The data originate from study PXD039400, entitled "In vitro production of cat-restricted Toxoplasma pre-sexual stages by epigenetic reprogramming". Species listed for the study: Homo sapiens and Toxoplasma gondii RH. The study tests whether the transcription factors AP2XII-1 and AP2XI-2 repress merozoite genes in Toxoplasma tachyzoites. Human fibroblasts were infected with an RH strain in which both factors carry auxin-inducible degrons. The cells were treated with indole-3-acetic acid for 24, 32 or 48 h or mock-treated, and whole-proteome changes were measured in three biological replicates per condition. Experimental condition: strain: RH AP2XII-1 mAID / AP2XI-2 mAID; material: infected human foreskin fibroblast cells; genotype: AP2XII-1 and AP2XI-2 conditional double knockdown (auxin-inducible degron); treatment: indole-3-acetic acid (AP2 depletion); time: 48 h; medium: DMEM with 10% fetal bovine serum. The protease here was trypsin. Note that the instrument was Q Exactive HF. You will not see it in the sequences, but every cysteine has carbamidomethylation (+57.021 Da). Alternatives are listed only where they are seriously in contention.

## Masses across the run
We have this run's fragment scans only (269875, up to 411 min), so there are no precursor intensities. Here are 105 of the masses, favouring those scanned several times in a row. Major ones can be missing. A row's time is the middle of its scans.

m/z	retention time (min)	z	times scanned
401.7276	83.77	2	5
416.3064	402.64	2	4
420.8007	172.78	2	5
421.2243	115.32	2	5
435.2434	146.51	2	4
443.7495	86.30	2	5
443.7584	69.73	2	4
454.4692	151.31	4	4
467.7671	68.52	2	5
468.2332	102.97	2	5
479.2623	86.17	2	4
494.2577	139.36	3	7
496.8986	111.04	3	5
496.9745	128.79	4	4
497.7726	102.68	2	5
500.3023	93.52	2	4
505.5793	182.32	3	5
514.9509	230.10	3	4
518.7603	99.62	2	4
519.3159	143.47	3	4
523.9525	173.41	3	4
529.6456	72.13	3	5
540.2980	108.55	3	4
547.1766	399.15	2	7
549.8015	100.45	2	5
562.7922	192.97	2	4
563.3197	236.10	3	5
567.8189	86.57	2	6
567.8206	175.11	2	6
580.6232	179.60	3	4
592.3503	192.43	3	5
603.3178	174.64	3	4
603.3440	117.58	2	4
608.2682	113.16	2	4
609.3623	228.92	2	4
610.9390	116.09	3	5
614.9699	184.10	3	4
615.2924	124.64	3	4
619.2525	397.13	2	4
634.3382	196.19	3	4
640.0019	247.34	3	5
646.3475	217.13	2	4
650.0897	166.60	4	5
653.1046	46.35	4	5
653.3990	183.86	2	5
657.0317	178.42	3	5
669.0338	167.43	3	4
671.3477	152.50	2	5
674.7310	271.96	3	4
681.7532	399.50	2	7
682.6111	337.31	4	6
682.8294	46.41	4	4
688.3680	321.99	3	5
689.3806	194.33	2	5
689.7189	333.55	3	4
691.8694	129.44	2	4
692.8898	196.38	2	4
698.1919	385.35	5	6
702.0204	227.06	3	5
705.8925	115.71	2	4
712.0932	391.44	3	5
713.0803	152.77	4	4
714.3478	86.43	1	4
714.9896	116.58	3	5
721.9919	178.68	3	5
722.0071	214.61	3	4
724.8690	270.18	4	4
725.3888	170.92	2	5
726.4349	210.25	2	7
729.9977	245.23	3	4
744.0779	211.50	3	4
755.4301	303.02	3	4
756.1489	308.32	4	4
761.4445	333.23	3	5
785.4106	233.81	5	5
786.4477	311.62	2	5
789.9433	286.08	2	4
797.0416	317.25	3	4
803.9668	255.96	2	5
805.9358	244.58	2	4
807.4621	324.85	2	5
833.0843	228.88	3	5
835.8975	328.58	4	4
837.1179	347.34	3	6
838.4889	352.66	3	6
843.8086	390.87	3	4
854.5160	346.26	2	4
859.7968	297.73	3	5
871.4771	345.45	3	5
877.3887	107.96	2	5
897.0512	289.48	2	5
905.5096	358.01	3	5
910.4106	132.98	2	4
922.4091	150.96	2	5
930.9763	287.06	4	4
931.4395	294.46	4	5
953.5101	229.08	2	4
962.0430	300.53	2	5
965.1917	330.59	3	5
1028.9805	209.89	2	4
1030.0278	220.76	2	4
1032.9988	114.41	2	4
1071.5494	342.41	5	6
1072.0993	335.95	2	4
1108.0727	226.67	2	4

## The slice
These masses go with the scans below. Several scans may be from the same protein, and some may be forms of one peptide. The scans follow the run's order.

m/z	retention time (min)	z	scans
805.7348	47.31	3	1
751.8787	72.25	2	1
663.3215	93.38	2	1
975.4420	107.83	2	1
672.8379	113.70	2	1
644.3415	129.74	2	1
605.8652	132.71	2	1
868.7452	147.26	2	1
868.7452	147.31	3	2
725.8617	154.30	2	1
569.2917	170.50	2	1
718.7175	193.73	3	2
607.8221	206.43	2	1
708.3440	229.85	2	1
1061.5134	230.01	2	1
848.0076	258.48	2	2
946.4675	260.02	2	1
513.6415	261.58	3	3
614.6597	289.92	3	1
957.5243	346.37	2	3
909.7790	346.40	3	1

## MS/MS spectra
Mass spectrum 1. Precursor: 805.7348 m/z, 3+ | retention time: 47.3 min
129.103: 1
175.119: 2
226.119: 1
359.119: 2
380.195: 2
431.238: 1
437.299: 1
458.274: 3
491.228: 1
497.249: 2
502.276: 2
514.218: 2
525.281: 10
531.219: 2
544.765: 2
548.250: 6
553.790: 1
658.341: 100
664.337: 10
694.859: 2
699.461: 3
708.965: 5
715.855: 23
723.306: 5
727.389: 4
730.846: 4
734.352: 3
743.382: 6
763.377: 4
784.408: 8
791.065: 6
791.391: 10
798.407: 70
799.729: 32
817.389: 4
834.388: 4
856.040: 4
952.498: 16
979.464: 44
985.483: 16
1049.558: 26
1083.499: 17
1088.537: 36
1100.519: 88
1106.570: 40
Marked peaks: [(175.119, "y1"), (458.274, "b4"), (502.276, "y6"), (544.765, "y12^2"), (658.341, "y14^2"), (664.337, "b12^2"), (715.855, "y15^2"), (799.729, "parent-H2O^3"), (979.464, "y20^2"), (1083.499, "b10-NH3"), (1088.537, "y12"), (1100.519, "b10")]
Top hit: LSTRPVESDDARPSAETTGAAAGR
Confidence: 90%
Not ruled out: none close
Protein: RNA recognition motif-containing protein (TGRH88_016030, A0A7J6KD99, Toxoplasma gondii)

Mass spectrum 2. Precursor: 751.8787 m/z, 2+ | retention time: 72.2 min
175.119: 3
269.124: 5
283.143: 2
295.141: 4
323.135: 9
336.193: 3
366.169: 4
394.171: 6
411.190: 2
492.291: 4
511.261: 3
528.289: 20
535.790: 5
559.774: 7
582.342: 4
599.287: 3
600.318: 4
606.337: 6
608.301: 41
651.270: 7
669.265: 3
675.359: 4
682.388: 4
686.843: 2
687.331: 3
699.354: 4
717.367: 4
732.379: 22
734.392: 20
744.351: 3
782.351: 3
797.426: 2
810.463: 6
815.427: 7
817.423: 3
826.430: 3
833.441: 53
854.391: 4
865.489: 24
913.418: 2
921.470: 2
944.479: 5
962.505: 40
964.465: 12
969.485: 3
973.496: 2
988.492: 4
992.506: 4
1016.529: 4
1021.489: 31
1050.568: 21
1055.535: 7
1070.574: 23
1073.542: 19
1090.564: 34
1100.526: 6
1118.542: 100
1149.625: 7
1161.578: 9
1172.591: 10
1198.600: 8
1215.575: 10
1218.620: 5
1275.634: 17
Marked peaks: [(175.119, "y1"), (323.135, "b4-H2O"), (394.171, "b5-H2O"), (492.291, "y4"), (606.337, "y5"), (651.270, "b7-H2O"), (686.843, "y13^2"), (717.367, "y6-NH3"), (734.392, "y6"), (944.479, "y8-H2O"), (962.505, "y8"), (1073.542, "y9-NH3"), (1090.564, "y9"), (1161.578, "y10"), (1218.620, "y11"), (1275.634, "y12")]
Top hit: EPGGAQEVQNFVAR with an M+1 precursor
Confidence: 99%
Not ruled out: none close
Protein: RNA recognition motif-containing protein (TGRH88_016030, A0A7J6KD99, Toxoplasma gondii)

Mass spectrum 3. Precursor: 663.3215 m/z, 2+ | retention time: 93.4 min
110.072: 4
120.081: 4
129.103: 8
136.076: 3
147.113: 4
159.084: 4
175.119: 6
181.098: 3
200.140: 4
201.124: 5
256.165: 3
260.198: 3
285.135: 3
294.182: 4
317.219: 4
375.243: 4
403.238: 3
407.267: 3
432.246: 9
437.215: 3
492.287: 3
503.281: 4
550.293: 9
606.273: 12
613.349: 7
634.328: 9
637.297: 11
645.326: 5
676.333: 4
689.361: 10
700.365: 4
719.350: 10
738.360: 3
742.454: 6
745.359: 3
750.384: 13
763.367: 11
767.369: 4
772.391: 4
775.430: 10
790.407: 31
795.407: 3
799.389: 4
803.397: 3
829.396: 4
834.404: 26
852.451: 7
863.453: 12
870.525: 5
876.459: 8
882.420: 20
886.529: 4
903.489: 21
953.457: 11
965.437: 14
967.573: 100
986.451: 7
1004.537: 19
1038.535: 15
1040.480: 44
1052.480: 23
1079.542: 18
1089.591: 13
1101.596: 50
Marked peaks: [(136.076, "imm. Y"), (175.119, "y1"), (606.273, "y5"), (719.350, "y6"), (882.420, "y7"), (953.457, "y8"), (1040.480, "y9")]
Top hit: VWSAYLAAECR
Confidence: 99%
Not ruled out: none close
Protein: RNA recognition motif-containing protein (TGRH88_016030, A0A7J6KD99, Toxoplasma gondii)

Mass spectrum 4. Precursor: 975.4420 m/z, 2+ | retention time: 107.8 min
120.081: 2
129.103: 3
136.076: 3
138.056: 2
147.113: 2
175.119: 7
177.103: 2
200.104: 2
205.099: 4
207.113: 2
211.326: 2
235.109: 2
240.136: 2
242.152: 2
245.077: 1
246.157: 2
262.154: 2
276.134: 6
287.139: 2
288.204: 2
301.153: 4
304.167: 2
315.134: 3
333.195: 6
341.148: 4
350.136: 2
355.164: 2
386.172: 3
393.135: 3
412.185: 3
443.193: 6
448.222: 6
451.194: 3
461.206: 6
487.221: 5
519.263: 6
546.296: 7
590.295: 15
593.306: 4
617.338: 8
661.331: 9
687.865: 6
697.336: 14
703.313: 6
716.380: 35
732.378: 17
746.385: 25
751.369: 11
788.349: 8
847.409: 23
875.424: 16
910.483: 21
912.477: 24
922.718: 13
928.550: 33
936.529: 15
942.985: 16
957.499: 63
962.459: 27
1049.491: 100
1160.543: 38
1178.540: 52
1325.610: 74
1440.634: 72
Marked peaks: [(120.081, "imm. F"), (136.076, "imm. Y"), (175.119, "y1"), (177.103, "a2"), (205.099, "b2"), (207.113, "int. AY-CO"), (235.109, "int. AY"), (246.157, "y2"), (276.134, "b3"), (301.153, "int. ASAA"), (350.136, "int. YAD"), (546.296, "y6"), (617.338, "y7"), (746.385, "y8"), (875.424, "y9"), (962.459, "y10"), (1049.491, "y11"), (1160.543, "y12-H2O"), (1178.540, "y12"), (1325.610, "y13"), (1440.634, "y14")]
Top hit: GFAYADFESSEEASAAAAR
Confidence: 90%
Not ruled out: none close
Protein: RNA recognition motif-containing protein (TGRH88_016030, A0A7J6KD99, Toxoplasma gondii)

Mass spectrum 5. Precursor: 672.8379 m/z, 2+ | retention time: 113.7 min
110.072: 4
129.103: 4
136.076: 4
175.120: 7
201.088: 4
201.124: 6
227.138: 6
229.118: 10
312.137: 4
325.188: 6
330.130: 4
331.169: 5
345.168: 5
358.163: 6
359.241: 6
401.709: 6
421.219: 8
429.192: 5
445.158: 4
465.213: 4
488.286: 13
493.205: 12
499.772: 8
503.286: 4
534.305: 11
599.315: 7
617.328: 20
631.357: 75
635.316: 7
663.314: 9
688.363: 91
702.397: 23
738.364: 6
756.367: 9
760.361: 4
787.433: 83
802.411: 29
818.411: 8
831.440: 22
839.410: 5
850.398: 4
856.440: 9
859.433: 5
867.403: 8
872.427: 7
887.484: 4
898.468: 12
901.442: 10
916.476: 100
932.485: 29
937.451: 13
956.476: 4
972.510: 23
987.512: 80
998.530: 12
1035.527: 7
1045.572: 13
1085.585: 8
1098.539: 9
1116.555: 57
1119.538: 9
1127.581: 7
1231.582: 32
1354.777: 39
Marked peaks: [(175.120, "y1"), (201.088, "int. EA"), (201.124, "a2"), (229.118, "b2"), (330.130, "int. EAE"), (358.163, "b3"), (359.241, "y3"), (445.158, "int. DEAE"), (488.286, "y4"), (599.315, "y5-H2O"), (617.328, "y5"), (688.363, "y6"), (787.433, "y7"), (898.468, "y8-H2O"), (916.476, "y8"), (987.512, "y9"), (1098.539, "y10-H2O"), (1116.555, "y10"), (1231.582, "y11")]
Top hit: LDEAEVAEELAR
Confidence: 99%
Not ruled out: none close
Protein: RNA recognition motif-containing protein (TGRH88_016030, A0A7J6KD99, Toxoplasma gondii)

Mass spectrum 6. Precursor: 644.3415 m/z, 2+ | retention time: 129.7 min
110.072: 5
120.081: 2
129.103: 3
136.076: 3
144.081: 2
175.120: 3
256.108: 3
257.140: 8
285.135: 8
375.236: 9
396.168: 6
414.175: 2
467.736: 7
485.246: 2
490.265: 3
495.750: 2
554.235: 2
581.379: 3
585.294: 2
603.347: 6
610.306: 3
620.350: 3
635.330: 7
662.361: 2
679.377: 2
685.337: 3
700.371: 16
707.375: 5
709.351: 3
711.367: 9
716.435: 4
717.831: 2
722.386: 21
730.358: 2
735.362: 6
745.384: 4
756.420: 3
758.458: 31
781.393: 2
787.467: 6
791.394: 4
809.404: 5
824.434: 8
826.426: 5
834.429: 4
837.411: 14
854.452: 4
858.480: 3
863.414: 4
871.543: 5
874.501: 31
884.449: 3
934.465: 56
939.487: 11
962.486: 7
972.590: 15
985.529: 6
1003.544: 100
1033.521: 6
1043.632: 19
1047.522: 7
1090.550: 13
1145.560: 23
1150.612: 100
Marked peaks: [(110.072, "imm. H"), (120.081, "imm. F"), (175.120, "y1"), (257.140, "a2"), (285.135, "b2"), (375.236, "y3"), (396.168, "b3-H2O"), (414.175, "b3"), (490.265, "y4"), (554.235, "b5-H2O"), (603.347, "y5"), (635.330, "parent-H2O^2"), (685.337, "b6"), (716.435, "y6"), (787.467, "y7"), (874.501, "y8"), (985.529, "y9-H2O"), (1003.544, "y9"), (1150.612, "y10")]
Top hit: HFESAILDSLR
Confidence: 99%
Not ruled out: none close
Protein: RNA recognition motif-containing protein (TGRH88_016030, A0A7J6KD99, Toxoplasma gondii)

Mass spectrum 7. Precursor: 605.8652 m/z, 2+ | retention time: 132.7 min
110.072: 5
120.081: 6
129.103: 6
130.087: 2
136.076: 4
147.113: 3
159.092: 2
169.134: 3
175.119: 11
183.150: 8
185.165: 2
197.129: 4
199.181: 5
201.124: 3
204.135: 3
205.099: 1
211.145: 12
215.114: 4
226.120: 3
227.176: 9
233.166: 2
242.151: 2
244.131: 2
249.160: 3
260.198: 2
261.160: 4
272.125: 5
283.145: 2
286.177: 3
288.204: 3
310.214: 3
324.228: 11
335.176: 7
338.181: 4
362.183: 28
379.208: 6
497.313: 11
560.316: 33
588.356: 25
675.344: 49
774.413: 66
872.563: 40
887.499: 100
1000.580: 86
Marked peaks: [(175.119, "y1"), (183.150, "a2"), (199.181, "int. LL-CO"), (211.145, "b2"), (227.176, "int. LL"), (242.151, "int. QL"), (288.204, "y2"), (324.228, "b3"), (560.316, "y5"), (675.344, "y6"), (774.413, "y7"), (887.499, "y8"), (1000.580, "y9")]
Top hit: LPLLVDSGQLR
Confidence: 99%
Not ruled out: none close
Protein: tRNA pseudouridine synthase (BN1205_048920, B9QNS1, Toxoplasma gondii)

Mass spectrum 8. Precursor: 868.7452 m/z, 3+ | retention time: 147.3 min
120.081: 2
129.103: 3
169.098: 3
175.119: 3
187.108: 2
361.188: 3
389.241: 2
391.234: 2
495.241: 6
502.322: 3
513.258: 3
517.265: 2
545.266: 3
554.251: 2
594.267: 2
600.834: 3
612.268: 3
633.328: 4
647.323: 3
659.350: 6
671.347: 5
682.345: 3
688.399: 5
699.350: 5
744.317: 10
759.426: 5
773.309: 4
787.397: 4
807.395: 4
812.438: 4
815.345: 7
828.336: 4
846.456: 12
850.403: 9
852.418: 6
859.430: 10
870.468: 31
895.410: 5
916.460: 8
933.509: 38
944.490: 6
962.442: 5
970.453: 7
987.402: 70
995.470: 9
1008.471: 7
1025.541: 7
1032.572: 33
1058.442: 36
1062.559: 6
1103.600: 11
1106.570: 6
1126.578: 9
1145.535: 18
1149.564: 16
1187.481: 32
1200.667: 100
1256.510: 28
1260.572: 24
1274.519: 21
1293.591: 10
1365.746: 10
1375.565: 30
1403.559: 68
Marked peaks: [(129.103, "y1-H2O"), (169.098, "int. PA"), (187.108, "a2"), (389.241, "y3"), (502.322, "y4"), (600.834, "y11^2"), (612.268, "b5-NH3"), (688.399, "y5"), (744.317, "b6"), (759.426, "y6"), (815.345, "b7"), (846.456, "y7"), (916.460, "y8-NH3"), (933.509, "y8"), (987.402, "b9"), (1032.572, "y9"), (1058.442, "b10"), (1103.600, "y10"), (1187.481, "b11"), (1200.667, "y11"), (1256.510, "b12-H2O"), (1274.519, "b12"), (1375.565, "a13"), (1403.559, "b13")]
Top hit: DVEREDAGDAESEPAVSSAWLLEK with an M+1 precursor
Confidence: 99%
Not ruled out: none close
Protein: RNA recognition motif-containing protein (TGRH88_016030, A0A7J6KD99, Toxoplasma gondii)

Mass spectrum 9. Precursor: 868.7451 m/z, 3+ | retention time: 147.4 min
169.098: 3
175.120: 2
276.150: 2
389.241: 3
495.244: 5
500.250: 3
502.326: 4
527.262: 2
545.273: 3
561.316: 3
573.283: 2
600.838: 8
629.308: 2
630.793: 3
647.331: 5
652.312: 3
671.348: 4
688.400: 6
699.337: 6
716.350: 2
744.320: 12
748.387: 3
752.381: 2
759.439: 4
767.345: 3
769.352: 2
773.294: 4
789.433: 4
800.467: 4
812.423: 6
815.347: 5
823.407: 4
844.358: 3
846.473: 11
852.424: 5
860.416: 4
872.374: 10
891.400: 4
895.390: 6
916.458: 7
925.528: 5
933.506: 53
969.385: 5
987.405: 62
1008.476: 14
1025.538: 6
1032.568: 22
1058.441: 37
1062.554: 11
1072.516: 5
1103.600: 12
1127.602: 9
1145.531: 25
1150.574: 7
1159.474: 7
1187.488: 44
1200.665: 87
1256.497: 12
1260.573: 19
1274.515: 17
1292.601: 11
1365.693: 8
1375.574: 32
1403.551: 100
Marked peaks: [(169.098, "int. PA"), (389.241, "y3"), (500.250, "b4"), (502.326, "y4"), (600.838, "y11^2"), (688.400, "y5"), (744.320, "b6"), (759.439, "y6"), (815.347, "b7"), (846.473, "y7"), (872.374, "b8"), (933.506, "y8"), (969.385, "b9-H2O"), (987.405, "b9"), (1032.568, "y9"), (1058.441, "b10"), (1103.600, "y10"), (1187.488, "b11"), (1200.665, "y11"), (1256.497, "b12-H2O"), (1274.515, "b12"), (1403.551, "b13")]
Top hit: DVEREDAGDAESEPAVSSAWLLEK with an M+1 precursor
Confidence: 99%
Not ruled out: none close
Protein: RNA recognition motif-containing protein (TGRH88_016030, A0A7J6KD99, Toxoplasma gondii)

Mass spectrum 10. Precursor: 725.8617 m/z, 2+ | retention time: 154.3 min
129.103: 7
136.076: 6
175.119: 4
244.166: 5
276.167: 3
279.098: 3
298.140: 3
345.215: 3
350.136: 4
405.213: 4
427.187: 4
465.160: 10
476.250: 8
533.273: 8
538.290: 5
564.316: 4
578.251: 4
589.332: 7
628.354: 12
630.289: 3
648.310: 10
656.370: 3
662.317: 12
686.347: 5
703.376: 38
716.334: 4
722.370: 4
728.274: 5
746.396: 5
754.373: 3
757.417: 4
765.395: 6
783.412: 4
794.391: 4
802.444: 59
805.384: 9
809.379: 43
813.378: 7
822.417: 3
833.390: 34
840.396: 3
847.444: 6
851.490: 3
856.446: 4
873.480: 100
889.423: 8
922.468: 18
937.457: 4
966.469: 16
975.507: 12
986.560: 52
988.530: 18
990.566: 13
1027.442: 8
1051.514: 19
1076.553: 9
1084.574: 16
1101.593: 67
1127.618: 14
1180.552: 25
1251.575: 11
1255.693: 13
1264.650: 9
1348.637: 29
Marked peaks: [(136.076, "imm. Y"), (175.119, "y1"), (276.167, "y2"), (279.098, "int. YD"), (350.136, "b3"), (405.213, "y3"), (465.160, "b4"), (476.250, "y4"), (578.251, "b5"), (589.332, "y5"), (686.347, "y6-NH3"), (703.376, "y6"), (802.444, "y7"), (856.446, "y8-NH3"), (873.480, "y8"), (986.560, "y9"), (1084.574, "y10-NH3"), (1101.593, "y10"), (1264.650, "y11")]
Top hit: DAYDLAVNLAETR
Confidence: 99%
Not ruled out: none close
Protein: RNA recognition motif-containing protein (TGRH88_016030, A0A7J6KD99, Toxoplasma gondii)

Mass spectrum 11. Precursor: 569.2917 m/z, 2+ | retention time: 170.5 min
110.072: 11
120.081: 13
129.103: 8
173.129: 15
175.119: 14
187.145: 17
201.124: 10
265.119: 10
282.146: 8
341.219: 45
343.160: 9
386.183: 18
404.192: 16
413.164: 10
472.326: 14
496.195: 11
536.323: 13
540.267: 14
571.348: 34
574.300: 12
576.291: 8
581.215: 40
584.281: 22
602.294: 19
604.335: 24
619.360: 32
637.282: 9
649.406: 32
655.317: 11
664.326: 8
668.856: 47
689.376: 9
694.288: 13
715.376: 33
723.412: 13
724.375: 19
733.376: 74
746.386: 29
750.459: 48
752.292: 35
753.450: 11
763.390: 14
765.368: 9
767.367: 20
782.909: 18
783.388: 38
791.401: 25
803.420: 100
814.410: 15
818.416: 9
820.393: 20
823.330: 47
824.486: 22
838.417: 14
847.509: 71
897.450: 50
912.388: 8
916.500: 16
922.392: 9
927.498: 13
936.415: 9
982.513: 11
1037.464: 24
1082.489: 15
Marked peaks: no ion series assigned
Top hit: unassigned

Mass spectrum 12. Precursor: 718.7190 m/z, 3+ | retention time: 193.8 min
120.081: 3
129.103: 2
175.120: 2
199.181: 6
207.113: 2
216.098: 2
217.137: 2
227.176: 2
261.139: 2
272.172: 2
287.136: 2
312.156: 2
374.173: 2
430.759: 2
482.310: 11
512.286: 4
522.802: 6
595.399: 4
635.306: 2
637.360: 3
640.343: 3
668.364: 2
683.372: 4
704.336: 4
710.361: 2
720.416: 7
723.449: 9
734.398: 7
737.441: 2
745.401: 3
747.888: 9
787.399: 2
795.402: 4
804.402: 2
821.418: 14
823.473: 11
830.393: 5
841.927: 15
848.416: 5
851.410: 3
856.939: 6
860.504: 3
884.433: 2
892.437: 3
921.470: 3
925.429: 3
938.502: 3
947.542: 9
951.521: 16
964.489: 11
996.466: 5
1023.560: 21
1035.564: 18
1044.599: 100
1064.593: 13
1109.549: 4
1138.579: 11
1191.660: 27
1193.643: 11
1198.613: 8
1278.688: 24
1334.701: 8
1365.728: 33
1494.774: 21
Marked peaks: [(120.081, "imm. F"), (175.120, "y1"), (199.181, "a2"), (216.098, "int. SGA"), (227.176, "b2"), (272.172, "y2"), (287.136, "int. SGAA"), (430.759, "y7^2"), (482.310, "y4"), (522.802, "y9^2"), (595.399, "y5"), (683.372, "y12^2"), (723.449, "y6"), (747.888, "y13^2"), (821.418, "y14^2"), (848.416, "y15-NH3^2"), (856.939, "y15^2"), (860.504, "y7"), (947.542, "y8"), (964.489, "y18^2"), (1044.599, "y9"), (1191.660, "y10"), (1278.688, "y11"), (1365.728, "y12"), (1494.774, "y13")]
Top hit: LLSGAAFESSFPSHQLPLPR
Confidence: 99%
Not ruled out: none close
Protein: RNA recognition motif-containing protein (TGRH88_016030, A0A7J6KD99, Toxoplasma gondii)

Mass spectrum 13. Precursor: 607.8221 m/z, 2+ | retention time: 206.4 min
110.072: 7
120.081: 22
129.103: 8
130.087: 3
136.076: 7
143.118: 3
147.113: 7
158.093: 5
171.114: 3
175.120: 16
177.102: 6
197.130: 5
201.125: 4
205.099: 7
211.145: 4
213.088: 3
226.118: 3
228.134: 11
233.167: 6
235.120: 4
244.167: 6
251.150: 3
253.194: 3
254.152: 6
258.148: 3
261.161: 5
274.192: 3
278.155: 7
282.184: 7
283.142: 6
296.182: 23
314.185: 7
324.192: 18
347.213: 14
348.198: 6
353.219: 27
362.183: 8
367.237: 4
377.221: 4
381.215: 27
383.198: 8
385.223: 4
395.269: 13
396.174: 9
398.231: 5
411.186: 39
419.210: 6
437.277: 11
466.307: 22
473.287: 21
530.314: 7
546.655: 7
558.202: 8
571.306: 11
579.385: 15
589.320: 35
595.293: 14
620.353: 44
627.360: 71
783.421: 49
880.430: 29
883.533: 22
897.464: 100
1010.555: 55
Marked peaks: [(120.081, "imm. F"), (136.076, "imm. Y"), (143.118, "int. GL-CO"), (158.093, "y1-NH3"), (171.114, "int. GL"), (175.120, "y1"), (177.102, "a2"), (205.099, "b2"), (228.134, "int. LN"), (233.167, "int. FL-CO"), (261.161, "int. FL"), (473.287, "y4"), (595.293, "b5"), (620.353, "y5"), (783.421, "y6"), (880.430, "y7-NH3"), (897.464, "y7"), (1010.555, "y8")]
Top hit: GFLNYFGLQR
Confidence: 99%
Not ruled out: none close
Protein: tRNA pseudouridine synthase (BN1205_048920, B9QNS1, Toxoplasma gondii)

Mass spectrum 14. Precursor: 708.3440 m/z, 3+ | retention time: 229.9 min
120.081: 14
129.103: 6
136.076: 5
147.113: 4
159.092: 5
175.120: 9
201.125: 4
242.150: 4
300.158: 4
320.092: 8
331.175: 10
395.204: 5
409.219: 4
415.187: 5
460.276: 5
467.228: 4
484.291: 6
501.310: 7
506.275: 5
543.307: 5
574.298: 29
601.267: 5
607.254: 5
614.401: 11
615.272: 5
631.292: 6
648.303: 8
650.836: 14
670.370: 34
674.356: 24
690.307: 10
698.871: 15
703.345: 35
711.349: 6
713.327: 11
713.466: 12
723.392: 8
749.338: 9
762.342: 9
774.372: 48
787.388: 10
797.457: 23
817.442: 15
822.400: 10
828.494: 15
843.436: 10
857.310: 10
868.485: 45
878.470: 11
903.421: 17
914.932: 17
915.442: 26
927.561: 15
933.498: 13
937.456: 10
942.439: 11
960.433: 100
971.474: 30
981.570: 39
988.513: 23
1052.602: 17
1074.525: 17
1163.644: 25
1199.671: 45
Marked peaks: [(120.081, "imm. F"), (159.092, "imm. W"), (175.120, "y1"), (300.158, "int. AEV"), (415.187, "int. DAEV"), (574.298, "y6"), (615.272, "b5"), (703.345, "y7"), (774.372, "y8"), (903.421, "y9"), (942.439, "y10-H2O"), (960.433, "y10")]
Top hit: LWDAEVFSTLGEAEGAEAAR with an M+1 precursor
Confidence: 90%
Not ruled out: none close
Protein: RNA recognition motif-containing protein (TGRH88_016030, A0A7J6KD99, Toxoplasma gondii)

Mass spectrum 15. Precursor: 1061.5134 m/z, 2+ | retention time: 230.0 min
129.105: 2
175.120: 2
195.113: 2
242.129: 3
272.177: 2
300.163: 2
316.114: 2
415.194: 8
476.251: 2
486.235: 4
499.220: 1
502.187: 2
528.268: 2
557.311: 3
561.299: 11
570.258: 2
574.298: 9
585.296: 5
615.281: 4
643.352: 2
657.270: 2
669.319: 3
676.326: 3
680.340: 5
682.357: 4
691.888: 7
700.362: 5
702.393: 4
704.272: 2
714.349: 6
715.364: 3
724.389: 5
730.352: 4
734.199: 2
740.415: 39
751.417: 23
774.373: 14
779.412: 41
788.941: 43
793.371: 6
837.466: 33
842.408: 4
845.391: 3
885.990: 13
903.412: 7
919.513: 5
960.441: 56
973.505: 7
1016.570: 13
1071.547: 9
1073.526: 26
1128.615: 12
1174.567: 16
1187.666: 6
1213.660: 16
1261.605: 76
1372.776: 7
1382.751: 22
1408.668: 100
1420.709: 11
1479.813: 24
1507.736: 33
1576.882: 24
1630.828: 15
Marked peaks: [(175.120, "y1"), (272.177, "a2"), (300.163, "y3-NH3"), (316.114, "int. DAE"), (415.194, "b3"), (486.235, "b4"), (528.268, "y11-H2O^2"), (574.298, "y6"), (615.281, "b5"), (714.349, "b6"), (774.373, "y8"), (903.412, "y9"), (960.441, "y10"), (1073.526, "y11"), (1174.567, "y12"), (1261.605, "y13"), (1408.668, "y14"), (1507.736, "y15")]
Top hit: LWDAEVFSTLGEAEGAEAAR
Confidence: 99%
Not ruled out: none close
Protein: RNA recognition motif-containing protein (TGRH88_016030, A0A7J6KD99, Toxoplasma gondii)
Looks chimeric with: AAFGASQPPPPSFGVPPPPPVGGVALLDGQTQK (3+, m/z 1061.23): y5 561.299, y6 676.326, b8 730.352, y15 1479.813

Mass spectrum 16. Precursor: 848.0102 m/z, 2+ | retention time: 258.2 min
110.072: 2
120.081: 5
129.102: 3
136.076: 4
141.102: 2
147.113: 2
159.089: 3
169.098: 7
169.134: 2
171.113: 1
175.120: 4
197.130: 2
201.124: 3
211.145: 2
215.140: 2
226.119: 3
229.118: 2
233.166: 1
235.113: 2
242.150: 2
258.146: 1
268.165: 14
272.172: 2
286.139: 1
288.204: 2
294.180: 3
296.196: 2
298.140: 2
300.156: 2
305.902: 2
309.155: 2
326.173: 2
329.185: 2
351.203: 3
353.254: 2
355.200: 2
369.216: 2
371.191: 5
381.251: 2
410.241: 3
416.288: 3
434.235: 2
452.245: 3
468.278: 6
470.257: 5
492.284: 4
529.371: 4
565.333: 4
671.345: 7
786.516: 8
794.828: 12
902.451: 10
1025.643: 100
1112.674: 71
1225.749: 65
Marked peaks: [(129.102, "y1-H2O"), (141.102, "int. PA-CO"), (147.113, "y1"), (169.098, "int. PA"), (171.113, "int. AV"), (201.124, "int. LS"), (242.150, "int. AGL"), (258.146, "int. GLS"), (268.165, "int. PAV"), (300.156, "b3"), (329.185, "int. AGLS"), (369.216, "int. TPAV"), (371.191, "b4"), (381.251, "int. PAVL"), (410.241, "int. PAAGL"), (416.288, "y4"), (452.245, "b5-H2O"), (470.257, "b5"), (529.371, "y5"), (565.333, "b6-H2O"), (786.516, "y8"), (1025.643, "y11"), (1112.674, "y12"), (1225.749, "y13")]
Top hit: TTPAVLSPAAGLSILGVK
Confidence: 99%
Not ruled out: none close
Protein: tRNA pseudouridine synthase (BN1205_048920, B9QNS1, Toxoplasma gondii)

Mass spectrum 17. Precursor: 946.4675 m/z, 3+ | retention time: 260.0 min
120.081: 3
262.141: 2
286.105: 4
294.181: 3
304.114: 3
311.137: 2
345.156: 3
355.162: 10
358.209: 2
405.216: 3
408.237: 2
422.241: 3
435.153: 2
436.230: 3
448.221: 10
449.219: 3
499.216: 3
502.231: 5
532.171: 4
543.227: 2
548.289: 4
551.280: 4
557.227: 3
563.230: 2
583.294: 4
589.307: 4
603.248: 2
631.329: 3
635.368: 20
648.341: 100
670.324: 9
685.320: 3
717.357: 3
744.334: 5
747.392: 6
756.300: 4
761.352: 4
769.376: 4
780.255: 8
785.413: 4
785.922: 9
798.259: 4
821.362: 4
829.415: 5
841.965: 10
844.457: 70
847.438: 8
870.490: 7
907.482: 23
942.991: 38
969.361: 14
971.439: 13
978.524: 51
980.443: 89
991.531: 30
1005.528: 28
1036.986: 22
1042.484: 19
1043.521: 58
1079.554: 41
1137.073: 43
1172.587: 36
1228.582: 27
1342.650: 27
Marked peaks: [(120.081, "imm. F"), (345.156, "int. AMAA"), (635.368, "y12^2"), (785.413, "y15^2"), (785.922, "y15^2 iso1"), (841.965, "y16^2"), (907.482, "y17^2"), (942.991, "y18^2"), (978.524, "y19^2"), (1079.554, "y21^2"), (1137.073, "y22^2"), (1172.587, "y23^2"), (1228.582, "y24-NH3^2")]
Top hit: FDTEADAMAAMLANDSPLSGRPLTVSR with an M+1 precursor
Confidence: 90%
Not ruled out: none close
Protein: RNA recognition motif-containing protein (TGRH88_016030, A0A7J6KD99, Toxoplasma gondii)

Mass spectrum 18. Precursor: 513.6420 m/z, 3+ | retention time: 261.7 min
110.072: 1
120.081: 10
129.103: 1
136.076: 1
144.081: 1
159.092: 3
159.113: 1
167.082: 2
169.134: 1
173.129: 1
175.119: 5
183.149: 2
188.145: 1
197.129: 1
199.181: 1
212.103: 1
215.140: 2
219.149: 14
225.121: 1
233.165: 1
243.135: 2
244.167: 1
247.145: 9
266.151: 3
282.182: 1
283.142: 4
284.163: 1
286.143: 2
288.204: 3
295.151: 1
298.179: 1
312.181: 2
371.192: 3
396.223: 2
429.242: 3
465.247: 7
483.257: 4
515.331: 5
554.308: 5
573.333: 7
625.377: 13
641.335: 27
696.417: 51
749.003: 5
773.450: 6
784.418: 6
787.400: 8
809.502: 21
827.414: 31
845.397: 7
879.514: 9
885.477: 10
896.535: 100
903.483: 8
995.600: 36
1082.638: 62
Marked peaks: [(110.072, "imm. H"), (120.081, "imm. F"), (175.119, "y1"), (219.149, "a2"), (247.145, "b2"), (266.151, "int. PSV-H2O"), (284.163, "int. PSV"), (288.204, "y2"), (298.179, "int. LPS"), (371.192, "int. PSVS"), (625.377, "y5"), (696.417, "y6"), (809.502, "y7"), (879.514, "y8-NH3"), (896.535, "y8"), (995.600, "y9"), (1082.638, "y10")]
Top hit: FVLPSVSLALSHLR
Confidence: 98%
Not ruled out: none close
Protein: RNA recognition motif-containing protein (TGRH88_016030, A0A7J6KD99, Toxoplasma gondii)

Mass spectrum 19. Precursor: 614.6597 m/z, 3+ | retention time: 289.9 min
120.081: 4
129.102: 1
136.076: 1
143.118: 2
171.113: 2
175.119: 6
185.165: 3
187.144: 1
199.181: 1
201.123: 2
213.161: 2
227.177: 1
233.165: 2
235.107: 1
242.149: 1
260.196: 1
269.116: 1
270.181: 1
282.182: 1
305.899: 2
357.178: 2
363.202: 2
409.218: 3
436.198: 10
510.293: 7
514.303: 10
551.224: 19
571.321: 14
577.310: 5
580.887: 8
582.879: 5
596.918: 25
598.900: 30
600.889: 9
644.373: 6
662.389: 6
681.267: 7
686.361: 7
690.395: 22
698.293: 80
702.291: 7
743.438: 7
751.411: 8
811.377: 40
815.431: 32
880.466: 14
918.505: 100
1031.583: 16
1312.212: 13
Marked peaks: [(120.081, "imm. F"), (175.119, "y1"), (199.181, "int. LL-CO"), (227.177, "int. LL"), (282.182, "int. PAL"), (409.218, "b4"), (436.198, "y3"), (510.293, "int. PALLD"), (551.224, "y4"), (577.310, "b6"), (681.267, "y5-NH3"), (690.395, "b7"), (698.293, "y5"), (811.377, "y6"), (918.505, "b9"), (1031.583, "b10")]
Top hit: LASHPALLDILFDTCR
Confidence: 99%
Not ruled out: none close
Protein: tRNA pseudouridine synthase (BN1205_048920, B9QNS1, Toxoplasma gondii)

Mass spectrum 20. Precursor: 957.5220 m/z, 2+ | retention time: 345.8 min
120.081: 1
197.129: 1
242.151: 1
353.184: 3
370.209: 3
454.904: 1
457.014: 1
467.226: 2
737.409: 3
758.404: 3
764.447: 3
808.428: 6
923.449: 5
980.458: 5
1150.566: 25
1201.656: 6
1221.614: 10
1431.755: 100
Marked peaks: [(242.151, "b2"), (353.184, "b3-NH3"), (370.209, "b3"), (467.226, "y3"), (808.428, "y6"), (923.449, "y7"), (980.458, "y8"), (1150.566, "y10"), (1221.614, "y11"), (1431.755, "y13")]
Top hit: QLQLPLAGLGDLLDEYR
Confidence: 99%
Not ruled out: none close
Protein: RNA recognition motif-containing protein (TGRH88_016030, A0A7J6KD99, Toxoplasma gondii)

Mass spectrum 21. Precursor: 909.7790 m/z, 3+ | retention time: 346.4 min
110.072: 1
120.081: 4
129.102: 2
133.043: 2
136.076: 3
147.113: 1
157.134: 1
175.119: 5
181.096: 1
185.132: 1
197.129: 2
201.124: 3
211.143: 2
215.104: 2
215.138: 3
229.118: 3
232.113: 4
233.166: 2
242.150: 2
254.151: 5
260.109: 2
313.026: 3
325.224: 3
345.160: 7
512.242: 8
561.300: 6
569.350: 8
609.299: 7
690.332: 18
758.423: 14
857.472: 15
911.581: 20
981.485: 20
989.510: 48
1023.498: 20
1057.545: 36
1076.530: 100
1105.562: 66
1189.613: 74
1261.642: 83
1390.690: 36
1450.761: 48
Marked peaks: [(120.081, "imm. F"), (133.043, "imm. C(cam)"), (136.076, "imm. Y"), (157.134, "a2"), (175.119, "y1"), (185.132, "b2"), (254.151, "int. PVG"), (345.160, "b3"), (561.300, "y4"), (690.332, "y5"), (989.510, "y7"), (1076.530, "y8"), (1189.613, "y9")]
Top hit: LACVYCPVGEEFLLSWLEEEKR
Confidence: 90%
Not ruled out: none close
Protein: RNA recognition motif-containing protein (TGRH88_016030, A0A7J6KD99, Toxoplasma gondii)

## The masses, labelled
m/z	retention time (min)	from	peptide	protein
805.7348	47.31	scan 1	LSTRPVESDDARPSAETTGAAAGR	RNA recognition motif-containing protein (A0A7J6KD99)
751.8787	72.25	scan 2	EPGGAQEVQNFVAR with an M+1 precursor	RNA recognition motif-containing protein (A0A7J6KD99)
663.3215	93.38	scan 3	VWSAYLAAECR	RNA recognition motif-containing protein (A0A7J6KD99)
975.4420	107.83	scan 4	GFAYADFESSEEASAAAAR	RNA recognition motif-containing protein (A0A7J6KD99)
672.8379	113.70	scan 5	LDEAEVAEELAR	RNA recognition motif-containing protein (A0A7J6KD99)
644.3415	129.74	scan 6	HFESAILDSLR	RNA recognition motif-containing protein (A0A7J6KD99)
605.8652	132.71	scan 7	LPLLVDSGQLR	tRNA pseudouridine synthase (B9QNS1)
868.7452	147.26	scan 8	DVEREDAGDAESEPAVSSAWLLEK with an M+1 precursor	RNA recognition motif-containing protein (A0A7J6KD99)
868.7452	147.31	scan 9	DVEREDAGDAESEPAVSSAWLLEK with an M+1 precursor	RNA recognition motif-containing protein (A0A7J6KD99)
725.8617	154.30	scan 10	DAYDLAVNLAETR	RNA recognition motif-containing protein (A0A7J6KD99)
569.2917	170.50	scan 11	unassigned	-
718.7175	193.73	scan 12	LLSGAAFESSFPSHQLPLPR	RNA recognition motif-containing protein (A0A7J6KD99)
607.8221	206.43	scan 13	GFLNYFGLQR	tRNA pseudouridine synthase (B9QNS1)
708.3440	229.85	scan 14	LWDAEVFSTLGEAEGAEAAR with an M+1 precursor	RNA recognition motif-containing protein (A0A7J6KD99)
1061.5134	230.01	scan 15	LWDAEVFSTLGEAEGAEAAR	RNA recognition motif-containing protein (A0A7J6KD99)
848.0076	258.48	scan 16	TTPAVLSPAAGLSILGVK	tRNA pseudouridine synthase (B9QNS1)
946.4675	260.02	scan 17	FDTEADAMAAMLANDSPLSGRPLTVSR with an M+1 precursor	RNA recognition motif-containing protein (A0A7J6KD99)
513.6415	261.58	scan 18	FVLPSVSLALSHLR	RNA recognition motif-containing protein (A0A7J6KD99)
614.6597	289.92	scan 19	LASHPALLDILFDTCR	tRNA pseudouridine synthase (B9QNS1)
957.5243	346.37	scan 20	QLQLPLAGLGDLLDEYR	RNA recognition motif-containing protein (A0A7J6KD99)
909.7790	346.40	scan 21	LACVYCPVGEEFLLSWLEEEKR	RNA recognition motif-containing protein (A0A7J6KD99)

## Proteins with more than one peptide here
- Scans 1, 2, 3, 4, 5, 6, 8, 9, 10, 12, 14, 15, 17, 18, 20 and 21: 14 peptides of RNA recognition motif-containing protein (TGRH88_016030, A0A7J6KD99, Toxoplasma gondii). These scans cover residues 114-135, 139-158, 173-186, 247-257, 309-345, 394-404, 452-475, 506-529, 662-674, 767-780, 1658-1676, 1713-1724 and 1893-1919 of its 2069 residues.
- Scans 7, 13, 16 and 19: 4 peptides of tRNA pseudouridine synthase (BN1205_048920, B9QNS1, Toxoplasma gondii). These scans cover residues 226-236, 835-850, 1032-1041 and 1574-1591 of its 1818 residues.